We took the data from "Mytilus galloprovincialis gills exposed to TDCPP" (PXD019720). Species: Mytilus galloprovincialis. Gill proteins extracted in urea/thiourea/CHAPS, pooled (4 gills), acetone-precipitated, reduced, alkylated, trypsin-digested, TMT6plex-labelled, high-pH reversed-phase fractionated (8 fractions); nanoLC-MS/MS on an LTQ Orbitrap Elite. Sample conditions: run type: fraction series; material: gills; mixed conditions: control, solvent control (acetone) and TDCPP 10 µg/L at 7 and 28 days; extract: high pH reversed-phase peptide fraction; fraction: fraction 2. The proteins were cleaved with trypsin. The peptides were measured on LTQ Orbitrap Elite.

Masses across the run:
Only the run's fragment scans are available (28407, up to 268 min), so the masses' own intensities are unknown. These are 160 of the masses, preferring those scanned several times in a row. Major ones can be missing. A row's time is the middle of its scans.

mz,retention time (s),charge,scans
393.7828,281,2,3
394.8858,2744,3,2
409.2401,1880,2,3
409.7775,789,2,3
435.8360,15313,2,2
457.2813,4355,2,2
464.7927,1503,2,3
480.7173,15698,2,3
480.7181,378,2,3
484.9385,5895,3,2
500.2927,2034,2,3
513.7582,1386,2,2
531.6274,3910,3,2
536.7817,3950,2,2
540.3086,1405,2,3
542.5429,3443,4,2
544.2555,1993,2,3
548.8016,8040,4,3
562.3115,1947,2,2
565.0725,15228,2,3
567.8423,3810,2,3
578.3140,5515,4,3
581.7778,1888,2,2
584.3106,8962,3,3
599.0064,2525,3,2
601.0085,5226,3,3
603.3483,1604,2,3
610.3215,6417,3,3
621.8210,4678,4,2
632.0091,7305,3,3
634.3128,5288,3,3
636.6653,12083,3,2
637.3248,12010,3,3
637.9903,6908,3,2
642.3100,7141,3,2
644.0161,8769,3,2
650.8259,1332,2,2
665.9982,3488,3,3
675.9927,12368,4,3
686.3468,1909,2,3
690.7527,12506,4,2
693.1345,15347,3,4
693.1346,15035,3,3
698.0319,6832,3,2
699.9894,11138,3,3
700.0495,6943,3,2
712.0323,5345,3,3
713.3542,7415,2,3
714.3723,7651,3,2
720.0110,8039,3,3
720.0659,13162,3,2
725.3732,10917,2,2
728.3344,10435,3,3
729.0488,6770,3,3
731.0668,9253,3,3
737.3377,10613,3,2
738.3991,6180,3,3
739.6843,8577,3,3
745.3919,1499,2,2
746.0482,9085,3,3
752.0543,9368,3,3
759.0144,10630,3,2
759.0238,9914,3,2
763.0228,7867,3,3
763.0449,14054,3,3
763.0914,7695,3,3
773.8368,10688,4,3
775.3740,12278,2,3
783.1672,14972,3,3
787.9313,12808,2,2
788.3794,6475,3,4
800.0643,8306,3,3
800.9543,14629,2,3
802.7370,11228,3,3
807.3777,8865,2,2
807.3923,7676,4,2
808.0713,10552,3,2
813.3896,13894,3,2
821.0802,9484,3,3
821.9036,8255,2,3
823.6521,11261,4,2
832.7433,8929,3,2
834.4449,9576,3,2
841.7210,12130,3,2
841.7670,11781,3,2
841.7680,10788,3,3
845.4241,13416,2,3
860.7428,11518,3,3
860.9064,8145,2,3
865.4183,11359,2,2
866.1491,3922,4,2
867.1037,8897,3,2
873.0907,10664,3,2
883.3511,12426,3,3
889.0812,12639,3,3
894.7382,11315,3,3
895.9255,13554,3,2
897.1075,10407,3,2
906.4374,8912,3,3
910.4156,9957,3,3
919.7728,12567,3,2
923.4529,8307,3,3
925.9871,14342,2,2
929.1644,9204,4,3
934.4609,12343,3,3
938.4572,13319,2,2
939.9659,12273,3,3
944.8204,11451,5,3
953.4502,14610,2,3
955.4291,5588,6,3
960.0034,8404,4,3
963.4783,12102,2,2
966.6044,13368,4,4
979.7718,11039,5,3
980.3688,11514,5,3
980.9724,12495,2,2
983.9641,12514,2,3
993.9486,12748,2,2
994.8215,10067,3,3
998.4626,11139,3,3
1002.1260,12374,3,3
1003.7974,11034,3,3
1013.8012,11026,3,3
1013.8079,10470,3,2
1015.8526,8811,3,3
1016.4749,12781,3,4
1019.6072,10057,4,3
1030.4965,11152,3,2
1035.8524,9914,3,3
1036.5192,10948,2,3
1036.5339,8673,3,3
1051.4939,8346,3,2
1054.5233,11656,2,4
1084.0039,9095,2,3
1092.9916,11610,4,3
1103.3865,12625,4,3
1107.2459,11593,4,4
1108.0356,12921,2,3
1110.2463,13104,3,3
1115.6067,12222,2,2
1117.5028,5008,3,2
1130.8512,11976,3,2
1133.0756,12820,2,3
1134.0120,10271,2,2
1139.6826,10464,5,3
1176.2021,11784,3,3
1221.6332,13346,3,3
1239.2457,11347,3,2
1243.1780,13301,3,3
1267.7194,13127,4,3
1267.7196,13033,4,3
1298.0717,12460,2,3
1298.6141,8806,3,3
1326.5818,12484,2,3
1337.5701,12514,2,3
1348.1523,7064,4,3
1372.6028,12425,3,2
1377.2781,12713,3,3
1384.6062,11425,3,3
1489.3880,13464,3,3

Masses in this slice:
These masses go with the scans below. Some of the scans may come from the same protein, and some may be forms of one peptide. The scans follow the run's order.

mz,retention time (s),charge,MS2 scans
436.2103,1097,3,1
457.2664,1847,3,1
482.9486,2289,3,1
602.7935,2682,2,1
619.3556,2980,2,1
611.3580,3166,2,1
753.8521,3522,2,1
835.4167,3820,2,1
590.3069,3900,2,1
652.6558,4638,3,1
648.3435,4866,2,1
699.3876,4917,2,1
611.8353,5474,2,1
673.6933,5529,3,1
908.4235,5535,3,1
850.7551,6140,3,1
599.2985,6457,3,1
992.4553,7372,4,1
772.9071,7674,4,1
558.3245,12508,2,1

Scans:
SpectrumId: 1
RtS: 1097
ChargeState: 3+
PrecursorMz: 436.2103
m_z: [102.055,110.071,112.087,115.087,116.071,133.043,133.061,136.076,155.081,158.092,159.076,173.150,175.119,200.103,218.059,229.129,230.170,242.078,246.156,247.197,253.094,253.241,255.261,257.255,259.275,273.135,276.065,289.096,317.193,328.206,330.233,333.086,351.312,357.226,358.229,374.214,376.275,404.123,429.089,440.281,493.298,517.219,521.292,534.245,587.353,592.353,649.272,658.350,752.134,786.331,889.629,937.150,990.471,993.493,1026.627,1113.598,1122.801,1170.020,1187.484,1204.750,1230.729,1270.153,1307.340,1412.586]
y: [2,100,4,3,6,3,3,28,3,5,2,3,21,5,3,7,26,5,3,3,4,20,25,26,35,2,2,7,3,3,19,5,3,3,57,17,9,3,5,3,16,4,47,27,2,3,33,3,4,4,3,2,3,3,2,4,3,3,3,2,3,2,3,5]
Interpretation: (tmt)-QYHDC(cam)GAAR
Match confidence: 0.99
Protein: Fibrinogen-related protein 8 (A0A0C5Q4F6)
Peak identities: immonium H = 110.07, b1 = 358.23, b2 = 521.29, y6 = 649.27, immonium Y = 136.08, y5 = 534.25, tag ion = 230.17, y1 = 175.12, a1 = 330.23, y4 = 374.21, a2 = 493.30, y2-NH3 = 229.13, internal C(cam)GA = 289.10, y1-NH3 = 158.09, internal GAA = 200.10, internal DC(cam)G = 333.09, y7 = 786.33, y5-NH3 = 517.22, immonium R-NH3 = 112.09, internal HD = 253.09, internal C(cam)G = 218.06, b3 = 658.35, internal DC(cam)GA = 404.12, y2 = 246.16, y3 = 317.19, immonium C(cam) = 133.04, internal DC(cam) = 276.07

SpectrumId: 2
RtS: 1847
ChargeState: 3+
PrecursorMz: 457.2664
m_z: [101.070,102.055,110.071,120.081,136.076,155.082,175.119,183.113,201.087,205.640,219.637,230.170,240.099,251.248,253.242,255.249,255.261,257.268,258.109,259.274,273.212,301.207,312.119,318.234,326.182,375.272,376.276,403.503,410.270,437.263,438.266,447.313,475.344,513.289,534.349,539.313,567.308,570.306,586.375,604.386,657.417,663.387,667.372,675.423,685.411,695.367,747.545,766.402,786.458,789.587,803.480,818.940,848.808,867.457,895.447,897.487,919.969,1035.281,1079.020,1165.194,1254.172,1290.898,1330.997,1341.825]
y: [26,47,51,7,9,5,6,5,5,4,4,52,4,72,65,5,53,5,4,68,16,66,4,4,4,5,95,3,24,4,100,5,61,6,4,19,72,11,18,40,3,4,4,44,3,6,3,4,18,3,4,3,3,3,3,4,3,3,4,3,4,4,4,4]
Interpretation: (tmt)-AHEQAEVK(tmt)
Match confidence: 0.99
Protein: Dynein heavy chain, axonemal (MGAL_10B089675, A0A8B6FDU3)
Peak identities: b2 = 438.27, y1 = 376.28, b3 = 567.31, b1 = 301.21, y2 = 475.34, tag ion = 230.17, immonium H = 110.07, immonium E = 102.06, y4 = 675.42, y3 = 604.39, immonium Q = 101.07, a2 = 410.27, a3 = 539.31, y3-H2O = 586.38, y5-NH3 = 786.46, a1 = 273.21, b4 = 695.37, internal AE = 201.09, internal EQ = 258.11, y5 = 803.48, b2 2+ = 219.64, b5 = 766.40, a4 = 667.37, internal EQ-H2O = 240.10, b6 = 895.45, y4-H2O = 657.42, a6 = 867.46

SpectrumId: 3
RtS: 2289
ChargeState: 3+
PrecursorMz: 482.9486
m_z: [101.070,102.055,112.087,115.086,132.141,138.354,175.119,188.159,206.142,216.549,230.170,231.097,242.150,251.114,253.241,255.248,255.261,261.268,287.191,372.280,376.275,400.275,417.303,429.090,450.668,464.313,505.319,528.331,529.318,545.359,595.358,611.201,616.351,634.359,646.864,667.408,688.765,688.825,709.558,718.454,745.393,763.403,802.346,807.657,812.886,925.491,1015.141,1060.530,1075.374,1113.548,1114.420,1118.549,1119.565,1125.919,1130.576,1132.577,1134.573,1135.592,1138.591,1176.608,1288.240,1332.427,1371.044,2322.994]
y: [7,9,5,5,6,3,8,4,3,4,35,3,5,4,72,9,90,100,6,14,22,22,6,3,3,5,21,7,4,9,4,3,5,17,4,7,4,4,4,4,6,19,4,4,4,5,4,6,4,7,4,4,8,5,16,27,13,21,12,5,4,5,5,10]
Interpretation: (tmt)-GIQREEEK(tmt)
Match confidence: 0.98
Protein: Charged multivesicular body protein 3 (MGAL_10B085730, A0A8B6DAR3)
Peak identities: tag ion = 230.17, b2 = 400.28, y1 = 376.28, y2 = 505.32, y4 = 763.40, y3 = 634.36, a2 = 372.28, immonium E = 102.06, b4-NH3 = 667.41, immonium Q = 101.07, b3 = 528.33, y4-H2O = 745.39, b1 = 287.19, b6-NH3 = 925.49, y3-H2O = 616.35, immonium R-NH3 = 112.09

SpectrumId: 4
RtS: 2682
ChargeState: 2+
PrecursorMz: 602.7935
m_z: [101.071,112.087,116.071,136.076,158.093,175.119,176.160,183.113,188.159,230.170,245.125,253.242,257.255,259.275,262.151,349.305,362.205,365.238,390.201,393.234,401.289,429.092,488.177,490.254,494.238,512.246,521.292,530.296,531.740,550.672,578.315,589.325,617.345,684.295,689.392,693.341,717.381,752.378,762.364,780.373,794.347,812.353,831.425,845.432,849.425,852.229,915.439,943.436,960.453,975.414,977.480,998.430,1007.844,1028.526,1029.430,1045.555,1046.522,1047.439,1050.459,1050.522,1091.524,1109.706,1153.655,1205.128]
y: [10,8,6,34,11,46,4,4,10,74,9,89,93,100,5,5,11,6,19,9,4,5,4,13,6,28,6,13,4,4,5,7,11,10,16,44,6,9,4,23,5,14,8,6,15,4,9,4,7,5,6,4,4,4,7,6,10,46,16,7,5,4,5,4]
Interpretation: (tmt)-YQGDSYSR
Match confidence: 0.99
Protein: Cilia-and flagella-associated protein 96 (MGAL_10B017616, A0A8B6EGF0)
Peak identities: tag ion = 230.17, y1 = 175.12, b4 = 693.34, immonium Y = 136.08, y4 = 512.25, b5 = 780.37, y7 = 812.35, y1-NH3 = 158.09, y6 = 684.30, immonium Q = 101.07, b1 = 393.23, y2-NH3 = 245.13, a6 = 915.44, a5 = 752.38, immonium R-NH3 = 112.09, b2 = 521.29, a1 = 365.24, y4-H2O = 494.24, b3 = 578.32, y7-H2O = 794.35, y2 = 262.15, b6 = 943.44, b5-H2O = 762.36

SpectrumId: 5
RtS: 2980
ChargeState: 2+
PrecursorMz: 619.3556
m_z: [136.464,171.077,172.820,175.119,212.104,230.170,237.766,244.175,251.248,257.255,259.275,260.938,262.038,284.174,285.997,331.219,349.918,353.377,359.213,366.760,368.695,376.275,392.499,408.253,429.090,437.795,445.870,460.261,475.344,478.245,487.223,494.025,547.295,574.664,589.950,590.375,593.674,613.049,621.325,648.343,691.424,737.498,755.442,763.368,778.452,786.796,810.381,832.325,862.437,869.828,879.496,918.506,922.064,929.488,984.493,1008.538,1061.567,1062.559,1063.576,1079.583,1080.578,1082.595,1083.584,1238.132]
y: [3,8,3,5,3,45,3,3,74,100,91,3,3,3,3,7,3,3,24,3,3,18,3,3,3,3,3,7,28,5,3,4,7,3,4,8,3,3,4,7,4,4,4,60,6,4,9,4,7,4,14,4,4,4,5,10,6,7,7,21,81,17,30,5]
Interpretation: (tmt)-ETSTDVK(tmt)
Match confidence: 0.99
Protein: Actin related protein 2/3 complex, subunit 1A/1B (MGAL_10B050807, A0A8B6CYR1)
Peak identities: b5 = 763.37, tag ion = 230.17, y2 = 475.34, b1 = 359.21, y1 = 376.28, y6 = 879.50, y3 = 590.38, b6 = 862.44, b4 = 648.34, a1 = 331.22, b2 = 460.26, b3 = 547.30, y5 = 778.45, y4 = 691.42

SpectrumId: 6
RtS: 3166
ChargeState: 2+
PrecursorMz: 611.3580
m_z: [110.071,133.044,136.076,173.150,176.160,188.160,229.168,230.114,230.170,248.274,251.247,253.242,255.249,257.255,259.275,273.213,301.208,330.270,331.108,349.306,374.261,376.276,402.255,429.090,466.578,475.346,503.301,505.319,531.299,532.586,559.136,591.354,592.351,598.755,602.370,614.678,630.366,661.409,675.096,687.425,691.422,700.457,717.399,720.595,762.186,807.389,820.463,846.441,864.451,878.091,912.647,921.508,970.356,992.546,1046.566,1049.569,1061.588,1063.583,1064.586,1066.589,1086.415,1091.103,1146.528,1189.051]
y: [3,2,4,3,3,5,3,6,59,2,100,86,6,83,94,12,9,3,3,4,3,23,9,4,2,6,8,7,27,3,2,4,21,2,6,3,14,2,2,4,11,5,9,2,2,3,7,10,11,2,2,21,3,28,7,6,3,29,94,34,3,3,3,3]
Interpretation: (tmt)-ATEVSEK(tmt)
Match confidence: 0.99
Protein: Dynein heavy chain, axonemal (MGAL_10B089675, A0A8B6FDU3)
Peak identities: tag ion = 230.17, b3 = 531.30, y1 = 376.28, y3 = 592.35, y6 = 921.51, b4 = 630.37, a1 = 273.21, y4 = 691.42, b6 = 846.44, b2 = 402.26, b5 = 717.40, b1 = 301.21, a3 = 503.30, y5 = 820.46, y2 = 505.32, a4 = 602.37, a2 = 374.26

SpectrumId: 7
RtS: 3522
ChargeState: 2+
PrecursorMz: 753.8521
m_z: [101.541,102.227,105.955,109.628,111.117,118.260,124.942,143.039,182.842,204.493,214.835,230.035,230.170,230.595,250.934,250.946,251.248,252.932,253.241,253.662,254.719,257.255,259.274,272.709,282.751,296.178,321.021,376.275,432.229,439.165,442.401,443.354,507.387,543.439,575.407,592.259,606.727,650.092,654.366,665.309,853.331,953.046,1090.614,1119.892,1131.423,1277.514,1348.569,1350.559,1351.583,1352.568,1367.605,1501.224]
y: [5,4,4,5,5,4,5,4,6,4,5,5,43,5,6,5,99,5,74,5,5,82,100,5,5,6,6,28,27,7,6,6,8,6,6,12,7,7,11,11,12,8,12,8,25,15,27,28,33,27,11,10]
Interpretation: (tmt)-SDC(cam)TC(cam)YDK(tmt)
Match confidence: 0.85
Protein: SCO-spondin (MGAL_10B040589, A0A8B6DPQ0)
Peak identities: tag ion = 230.17, y1 = 376.28, b2 = 432.23, b7 = 1131.42, b5 = 853.33, b3 = 592.26, y3 = 654.37

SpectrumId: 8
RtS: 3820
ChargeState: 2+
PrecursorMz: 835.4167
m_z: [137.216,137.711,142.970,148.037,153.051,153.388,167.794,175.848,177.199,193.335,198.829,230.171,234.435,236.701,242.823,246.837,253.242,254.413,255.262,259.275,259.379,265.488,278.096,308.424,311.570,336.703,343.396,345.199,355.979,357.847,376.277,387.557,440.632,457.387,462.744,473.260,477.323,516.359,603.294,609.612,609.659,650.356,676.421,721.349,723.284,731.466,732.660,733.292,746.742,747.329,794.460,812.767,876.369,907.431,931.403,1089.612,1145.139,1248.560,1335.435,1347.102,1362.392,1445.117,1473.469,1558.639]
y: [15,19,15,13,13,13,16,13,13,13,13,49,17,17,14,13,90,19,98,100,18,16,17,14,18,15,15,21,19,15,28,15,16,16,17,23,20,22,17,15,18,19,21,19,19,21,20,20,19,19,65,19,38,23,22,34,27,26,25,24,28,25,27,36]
Interpretation: (tmt)-DQNC(cam)EPGYTK(tmt)
Match confidence: 0.85
Protein: Uncharacterized protein (MGAL_10B077682, A0A8B6BZV6)
Peak identities: y5 = 794.46, tag ion = 230.17, b5 = 876.37, y1 = 376.28, b2 = 473.26, b1 = 345.20, y2 = 477.32, b4 = 747.33

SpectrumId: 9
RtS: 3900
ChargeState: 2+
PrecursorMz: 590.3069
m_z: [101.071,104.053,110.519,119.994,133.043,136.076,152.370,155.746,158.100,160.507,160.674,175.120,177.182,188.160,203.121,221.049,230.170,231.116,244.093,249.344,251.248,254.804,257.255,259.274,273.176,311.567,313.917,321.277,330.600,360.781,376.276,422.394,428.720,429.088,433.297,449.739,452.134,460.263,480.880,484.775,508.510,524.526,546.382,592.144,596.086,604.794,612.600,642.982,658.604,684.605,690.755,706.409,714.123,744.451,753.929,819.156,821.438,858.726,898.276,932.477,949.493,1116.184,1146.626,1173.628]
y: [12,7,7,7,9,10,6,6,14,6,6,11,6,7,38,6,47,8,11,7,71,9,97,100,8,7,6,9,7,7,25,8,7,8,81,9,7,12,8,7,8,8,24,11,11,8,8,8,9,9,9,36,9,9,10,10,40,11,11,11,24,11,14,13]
Interpretation: none found

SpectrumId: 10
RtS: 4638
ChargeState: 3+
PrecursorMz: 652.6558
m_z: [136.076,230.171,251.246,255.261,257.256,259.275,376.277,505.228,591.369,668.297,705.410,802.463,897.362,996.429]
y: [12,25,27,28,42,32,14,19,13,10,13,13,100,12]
Interpretation: (tmt)-DC(cam)YNDVASPNSQK(tmt)
Match confidence: 0.99
Protein: Annexin (MGAL_10B023205, A0A8B6D3G0)
Peak identities: b5 = 897.36, tag ion = 230.17, b2 = 505.23, y1 = 376.28, y5 = 802.46, y4 = 705.41, y3 = 591.37, b6 = 996.43, immonium Y = 136.08, b3 = 668.30

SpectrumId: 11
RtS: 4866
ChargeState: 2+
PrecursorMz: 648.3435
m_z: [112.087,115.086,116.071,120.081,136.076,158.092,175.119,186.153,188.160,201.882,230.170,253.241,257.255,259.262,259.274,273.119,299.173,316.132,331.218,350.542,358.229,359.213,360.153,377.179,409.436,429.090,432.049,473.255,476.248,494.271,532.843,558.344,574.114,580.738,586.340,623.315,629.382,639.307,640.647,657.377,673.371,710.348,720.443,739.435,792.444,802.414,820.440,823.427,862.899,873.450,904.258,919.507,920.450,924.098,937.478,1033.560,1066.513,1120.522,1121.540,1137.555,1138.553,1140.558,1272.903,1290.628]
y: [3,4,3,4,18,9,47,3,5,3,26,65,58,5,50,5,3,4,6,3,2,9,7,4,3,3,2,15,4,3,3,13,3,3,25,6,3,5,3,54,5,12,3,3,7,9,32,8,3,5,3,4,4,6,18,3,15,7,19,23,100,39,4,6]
Interpretation: (tmt)-ENLAYVSDR
Match confidence: 0.99
Protein: Transporter (MGAL_10B083936, A0A8B6D558)
Peak identities: b4 = 657.38, y1 = 175.12, b5 = 820.44, tag ion = 230.17, b3 = 586.34, immonium Y = 136.08, y8 = 937.48, b2 = 473.26, a3 = 558.34, y6 = 710.35, b1 = 359.21, y1-NH3 = 158.09, y7 = 823.43, y3-NH3 = 360.15, a5 = 792.44, a1 = 331.22, y2-NH3 = 273.12, y5 = 639.31, y8-NH3 = 920.45, y3 = 377.18, y4 = 476.25, b6 = 919.51, a4 = 629.38, immonium R-NH3 = 112.09, internal NLA = 299.17

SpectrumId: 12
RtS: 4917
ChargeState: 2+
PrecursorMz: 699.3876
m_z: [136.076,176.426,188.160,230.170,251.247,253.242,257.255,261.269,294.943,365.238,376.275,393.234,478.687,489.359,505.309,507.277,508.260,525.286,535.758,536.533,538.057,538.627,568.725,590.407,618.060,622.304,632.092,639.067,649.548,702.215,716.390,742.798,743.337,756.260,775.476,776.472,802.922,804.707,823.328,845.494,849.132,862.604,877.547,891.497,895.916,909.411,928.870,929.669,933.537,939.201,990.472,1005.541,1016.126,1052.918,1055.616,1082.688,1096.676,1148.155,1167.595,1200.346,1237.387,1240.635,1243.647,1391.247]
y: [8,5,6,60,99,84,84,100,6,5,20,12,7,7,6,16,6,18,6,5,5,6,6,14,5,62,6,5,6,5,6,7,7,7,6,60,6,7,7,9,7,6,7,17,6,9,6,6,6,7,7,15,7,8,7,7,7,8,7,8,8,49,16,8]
Interpretation: (tmt)-YNN(deam)GETIK(tmt)
Match confidence: 0.99
Protein: SCO-spondin (MGAL_10B040589, A0A8B6DPQ0)
Peak identities: b3 = 622.30, y5 = 776.47, tag ion = 230.17, y1 = 376.28, y6 = 891.50, b2 = 507.28, y7 = 1005.54, y3 = 590.41, b1 = 393.23, b6 = 909.41, immonium Y = 136.08, y2 = 489.36, a1 = 365.24

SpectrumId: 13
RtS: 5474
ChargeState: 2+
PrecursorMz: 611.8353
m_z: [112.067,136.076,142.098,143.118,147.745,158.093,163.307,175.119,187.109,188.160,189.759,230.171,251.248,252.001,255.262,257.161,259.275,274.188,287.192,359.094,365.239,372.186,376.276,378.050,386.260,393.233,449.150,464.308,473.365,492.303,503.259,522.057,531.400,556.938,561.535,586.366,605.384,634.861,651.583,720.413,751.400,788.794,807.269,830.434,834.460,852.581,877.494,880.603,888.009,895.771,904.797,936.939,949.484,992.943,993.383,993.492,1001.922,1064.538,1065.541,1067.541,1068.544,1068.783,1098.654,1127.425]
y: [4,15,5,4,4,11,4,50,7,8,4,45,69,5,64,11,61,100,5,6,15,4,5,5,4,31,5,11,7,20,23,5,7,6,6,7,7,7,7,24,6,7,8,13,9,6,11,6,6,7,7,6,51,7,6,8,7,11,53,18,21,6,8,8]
Interpretation: (tmt)-YVLDNDVR
Match confidence: 0.99
Protein: Uncharacterized protein (MGAL_10B001640, A0A8B6D0V5)
Peak identities: y2 = 274.19, b6 = 949.48, y1 = 175.12, tag ion = 230.17, b1 = 393.23, b4 = 720.41, y4 = 503.26, b2 = 492.30, a1 = 365.24, immonium Y = 136.08, y7 = 830.43, y1-NH3 = 158.09, y2-NH3 = 257.16, a2 = 464.31, b5 = 834.46, b3 = 605.38, y3-NH3 = 372.19

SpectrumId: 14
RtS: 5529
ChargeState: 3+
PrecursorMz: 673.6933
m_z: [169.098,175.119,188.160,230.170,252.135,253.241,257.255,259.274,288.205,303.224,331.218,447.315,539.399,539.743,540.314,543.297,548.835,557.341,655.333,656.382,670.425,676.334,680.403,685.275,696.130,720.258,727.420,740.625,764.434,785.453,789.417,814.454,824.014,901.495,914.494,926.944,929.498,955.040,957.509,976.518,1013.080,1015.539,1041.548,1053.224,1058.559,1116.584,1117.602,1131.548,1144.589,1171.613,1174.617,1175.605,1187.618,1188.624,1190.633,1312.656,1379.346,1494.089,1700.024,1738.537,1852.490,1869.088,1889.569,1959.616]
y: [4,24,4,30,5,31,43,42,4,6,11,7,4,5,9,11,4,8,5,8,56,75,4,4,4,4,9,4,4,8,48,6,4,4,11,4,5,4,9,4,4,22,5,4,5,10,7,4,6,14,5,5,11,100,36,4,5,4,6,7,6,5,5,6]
Interpretation: (tmt)-EPSIASNPTEDTTAK(tmt)
Match confidence: 0.90
Protein: SCO-spondin (MGAL_10B040589, A0A8B6DPQ0)
Peak identities: tag ion = 230.17, a1 = 331.22, y9-H2O = 1187.62, b3 = 543.30, b5 = 727.42, b4 = 656.38, y2 = 447.32, b6 = 814.45, y5 = 764.43, y7-H2O = 976.52

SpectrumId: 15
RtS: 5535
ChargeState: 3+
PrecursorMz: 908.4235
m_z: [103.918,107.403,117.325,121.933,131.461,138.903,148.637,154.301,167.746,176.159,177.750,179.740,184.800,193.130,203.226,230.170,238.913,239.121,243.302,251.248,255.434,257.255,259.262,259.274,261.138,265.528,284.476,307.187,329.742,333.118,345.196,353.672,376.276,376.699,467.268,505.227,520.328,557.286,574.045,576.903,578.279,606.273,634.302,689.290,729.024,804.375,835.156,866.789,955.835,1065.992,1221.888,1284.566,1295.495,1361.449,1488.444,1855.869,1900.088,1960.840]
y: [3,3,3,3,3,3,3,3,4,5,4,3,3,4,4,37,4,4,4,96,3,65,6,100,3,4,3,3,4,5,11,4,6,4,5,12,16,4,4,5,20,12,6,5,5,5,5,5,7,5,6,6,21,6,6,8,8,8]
Interpretation: (tmt)-DC(cam)TPTC(cam)SEDEFK(tmt)C(cam)DSGK(tmt)
Match confidence: 0.90
Protein: SCO-spondin (MGAL_10B040589, A0A8B6DPQ0)
Peak identities: tag ion = 230.17, b9 = 1295.50, a3 = 578.28, y3 = 520.33, b3 = 606.27, b2 = 505.23, b1 = 345.20, y1 = 376.28, b5 = 804.38

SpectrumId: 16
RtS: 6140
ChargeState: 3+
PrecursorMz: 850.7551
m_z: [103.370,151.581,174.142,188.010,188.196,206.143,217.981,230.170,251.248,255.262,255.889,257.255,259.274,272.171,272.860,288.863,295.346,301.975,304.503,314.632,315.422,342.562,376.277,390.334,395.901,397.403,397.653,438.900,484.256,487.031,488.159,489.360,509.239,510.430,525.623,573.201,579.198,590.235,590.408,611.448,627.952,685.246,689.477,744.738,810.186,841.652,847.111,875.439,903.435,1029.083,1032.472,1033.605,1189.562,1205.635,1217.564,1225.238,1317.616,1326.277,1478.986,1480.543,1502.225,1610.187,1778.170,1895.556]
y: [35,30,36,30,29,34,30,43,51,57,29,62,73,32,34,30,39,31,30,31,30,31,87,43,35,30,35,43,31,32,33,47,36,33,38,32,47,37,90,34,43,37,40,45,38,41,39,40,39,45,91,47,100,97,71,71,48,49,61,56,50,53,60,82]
Interpretation: TC(cam)RGDISIENAQPDGSC(cam)VTLK(tmt)
Match confidence: 0.90
Protein: Uncharacterized protein (MGAL_10B077567, A0A8B6HIW0)
Peak identities: a11 = 1189.56, y9 = 1205.64, b9 = 1032.47, y3 = 590.41, y1 = 376.28, b11 = 1217.56, y2 = 489.36, tag ion = 230.17, a8 = 875.44, y4 = 689.48, b8 = 903.44, b5 = 590.24

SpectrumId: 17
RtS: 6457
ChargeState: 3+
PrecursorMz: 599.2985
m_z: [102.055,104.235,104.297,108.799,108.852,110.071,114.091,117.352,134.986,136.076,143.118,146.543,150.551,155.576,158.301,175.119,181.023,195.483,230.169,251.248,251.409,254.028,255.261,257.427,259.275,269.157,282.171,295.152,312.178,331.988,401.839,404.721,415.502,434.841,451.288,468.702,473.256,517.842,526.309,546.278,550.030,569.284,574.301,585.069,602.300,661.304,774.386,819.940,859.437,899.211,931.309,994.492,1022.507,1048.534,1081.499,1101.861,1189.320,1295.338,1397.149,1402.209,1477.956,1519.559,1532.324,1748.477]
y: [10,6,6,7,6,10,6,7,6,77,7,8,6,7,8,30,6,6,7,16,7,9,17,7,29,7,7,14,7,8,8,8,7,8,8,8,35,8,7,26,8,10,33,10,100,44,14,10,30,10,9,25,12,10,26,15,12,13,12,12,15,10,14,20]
Interpretation: (tmt)-DQEISGYIDYAHR
Match confidence: 0.99
Protein: Cilia- and flagella-associated protein 299 (MGAL_10B025082, A0A8B6FJS1)
Peak identities: b3 = 602.30, immonium Y = 136.08, y5 = 661.30, b2 = 473.26, a3 = 574.30, y1 = 175.12, b6 = 859.44, y9 = 1081.50, y4 = 546.28, y2-NH3 = 295.15, y6 = 774.39, b7 = 1022.51, immonium H = 110.07, immonium E = 102.06, y2 = 312.18, tag ion = 230.17

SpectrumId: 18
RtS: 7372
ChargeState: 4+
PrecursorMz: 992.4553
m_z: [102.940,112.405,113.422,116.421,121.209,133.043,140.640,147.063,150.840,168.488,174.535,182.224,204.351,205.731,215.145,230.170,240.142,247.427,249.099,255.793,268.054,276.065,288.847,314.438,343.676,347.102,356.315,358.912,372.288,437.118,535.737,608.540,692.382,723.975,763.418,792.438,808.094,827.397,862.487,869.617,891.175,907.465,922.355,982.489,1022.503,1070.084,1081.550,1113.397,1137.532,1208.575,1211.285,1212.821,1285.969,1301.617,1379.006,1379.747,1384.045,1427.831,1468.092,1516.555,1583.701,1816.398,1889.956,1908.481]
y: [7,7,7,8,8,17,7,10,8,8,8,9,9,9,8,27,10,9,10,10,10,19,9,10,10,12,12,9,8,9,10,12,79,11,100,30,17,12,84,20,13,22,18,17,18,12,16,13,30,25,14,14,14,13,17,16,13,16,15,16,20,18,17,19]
Interpretation: (tmt)-IAYDAVC(cam)DAADSGQC(cam)ADTNAEC(cam)K(tmt)DDGSGTNK(tmt)
Match confidence: 0.90
Protein: Uncharacterized protein (MGAL_10B078613, A0A8B6G4D9)
Peak identities: b5 = 763.42, b6 = 862.49, b4 = 692.38, y6 = 792.44, b8 = 1137.53, tag ion = 230.17, b9 = 1208.58, y7 = 907.47, b7 = 1022.50, immonium C(cam) = 133.04, y9 = 1379.75, internal C(cam)DA = 347.10

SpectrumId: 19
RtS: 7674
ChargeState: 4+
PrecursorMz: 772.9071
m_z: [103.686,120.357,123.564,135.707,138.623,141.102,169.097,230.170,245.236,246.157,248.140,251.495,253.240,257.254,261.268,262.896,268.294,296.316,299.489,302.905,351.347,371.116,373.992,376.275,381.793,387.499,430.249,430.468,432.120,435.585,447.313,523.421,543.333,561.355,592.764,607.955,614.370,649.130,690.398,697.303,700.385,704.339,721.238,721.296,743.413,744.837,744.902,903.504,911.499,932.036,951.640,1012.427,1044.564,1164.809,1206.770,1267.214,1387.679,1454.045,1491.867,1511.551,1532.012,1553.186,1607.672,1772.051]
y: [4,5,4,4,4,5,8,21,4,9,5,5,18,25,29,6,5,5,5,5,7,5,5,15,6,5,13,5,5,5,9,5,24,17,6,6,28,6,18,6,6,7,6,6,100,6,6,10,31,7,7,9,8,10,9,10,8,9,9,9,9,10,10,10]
Interpretation: (tmt)-AELAEPAVDDDPK(tmt)FNDNVENAK(tmt)
Match confidence: 0.90
Protein: Solute carrier family 3 (Neutral and basic amino acid transporter), member 1 (MGAL_10B091771, A0A8B6HIA3)
Peak identities: b5 = 743.41, b7 = 911.50, b4 = 614.37, b3 = 543.33, tag ion = 230.17, y4 = 690.40, y3 = 561.36, y1 = 376.28, b2 = 430.25, y6 = 903.50, y2 = 447.31

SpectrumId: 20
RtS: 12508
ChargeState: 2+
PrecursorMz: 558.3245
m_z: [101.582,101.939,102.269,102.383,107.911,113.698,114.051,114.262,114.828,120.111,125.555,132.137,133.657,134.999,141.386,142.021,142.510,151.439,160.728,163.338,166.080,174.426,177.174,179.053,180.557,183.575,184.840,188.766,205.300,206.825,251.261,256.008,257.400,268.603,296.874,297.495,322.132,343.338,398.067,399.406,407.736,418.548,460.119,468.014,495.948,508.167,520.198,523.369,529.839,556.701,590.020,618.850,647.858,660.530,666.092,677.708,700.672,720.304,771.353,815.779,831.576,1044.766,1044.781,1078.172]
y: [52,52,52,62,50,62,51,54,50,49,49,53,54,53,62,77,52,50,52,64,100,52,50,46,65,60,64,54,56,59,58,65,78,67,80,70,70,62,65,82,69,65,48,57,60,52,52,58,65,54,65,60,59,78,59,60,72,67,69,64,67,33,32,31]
Interpretation: no reliable match

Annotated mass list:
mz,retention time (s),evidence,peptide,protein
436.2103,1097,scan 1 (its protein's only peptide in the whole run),(tmt)-QYHDC(cam)GAAR,Fibrinogen-related protein 8 (A0A0C5Q4F6) (rests on one peptide)
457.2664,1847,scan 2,(tmt)-AHEQAEVK(tmt),"Dynein heavy chain, axonemal (A0A8B6FDU3)"
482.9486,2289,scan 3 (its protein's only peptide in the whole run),(tmt)-GIQREEEK(tmt),Charged multivesicular body protein 3 (A0A8B6DAR3) (rests on one peptide)
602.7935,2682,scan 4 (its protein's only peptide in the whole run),(tmt)-YQGDSYSR,Cilia-and flagella-associated protein 96 (A0A8B6EGF0) (rests on one peptide)
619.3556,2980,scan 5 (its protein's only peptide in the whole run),(tmt)-ETSTDVK(tmt),"Actin related protein 2/3 complex, subunit 1A/1B (A0A8B6CYR1) (rests on one peptide)"
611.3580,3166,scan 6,(tmt)-ATEVSEK(tmt),"Dynein heavy chain, axonemal (A0A8B6FDU3)"
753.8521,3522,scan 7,(tmt)-SDC(cam)TC(cam)YDK(tmt),SCO-spondin (A0A8B6DPQ0)
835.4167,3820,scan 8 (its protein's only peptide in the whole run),(tmt)-DQNC(cam)EPGYTK(tmt),Uncharacterized protein (A0A8B6BZV6) (rests on one peptide)
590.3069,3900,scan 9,unknown,-
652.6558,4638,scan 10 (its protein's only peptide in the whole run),(tmt)-DC(cam)YNDVASPNSQK(tmt),Annexin (A0A8B6D3G0) (rests on one peptide)
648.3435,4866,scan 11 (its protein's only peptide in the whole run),(tmt)-ENLAYVSDR,Transporter (A0A8B6D558) (rests on one peptide)
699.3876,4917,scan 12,(tmt)-YNN(deam)GETIK(tmt),SCO-spondin (A0A8B6DPQ0)
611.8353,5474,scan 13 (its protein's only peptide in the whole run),(tmt)-YVLDNDVR,Uncharacterized protein (A0A8B6D0V5) (rests on one peptide)
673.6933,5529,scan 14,(tmt)-EPSIASNPTEDTTAK(tmt),SCO-spondin (A0A8B6DPQ0)
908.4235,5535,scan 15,(tmt)-DC(cam)TPTC(cam)SEDEFK(tmt)C(cam)DSGK(tmt),SCO-spondin (A0A8B6DPQ0)
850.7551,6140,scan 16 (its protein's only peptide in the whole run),TC(cam)RGDISIENAQPDGSC(cam)VTLK(tmt),Uncharacterized protein (A0A8B6HIW0) (rests on one peptide)
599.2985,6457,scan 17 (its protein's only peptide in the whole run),(tmt)-DQEISGYIDYAHR,Cilia- and flagella-associated protein 299 (A0A8B6FJS1) (rests on one peptide)
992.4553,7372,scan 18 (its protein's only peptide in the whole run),(tmt)-IAYDAVC(cam)DAADSGQC(cam)ADTNAEC(cam)K(tmt)DDGSGTNK(tmt),Uncharacterized protein (A0A8B6G4D9) (rests on one peptide)
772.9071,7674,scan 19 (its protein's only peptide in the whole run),(tmt)-AELAEPAVDDDPK(tmt)FNDNVENAK(tmt),"Solute carrier family 3 (Neutral and basic amino acid transporter), member 1 (A0A8B6HIA3) (rests on one peptide)"
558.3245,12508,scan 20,unknown,-

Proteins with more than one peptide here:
- Scans 2 and 6: 2 peptides of Dynein heavy chain, axonemal (MGAL_10B089675, A0A8B6FDU3). These scans cover residues 451-457 and 894-901 of its 1298 residues.
- Scans 7, 12, 14 and 15: 4 peptides of SCO-spondin (MGAL_10B040589, A0A8B6DPQ0). These scans cover residues 565-572, 787-801, 946-953 and 1536-1552 of its 4032 residues.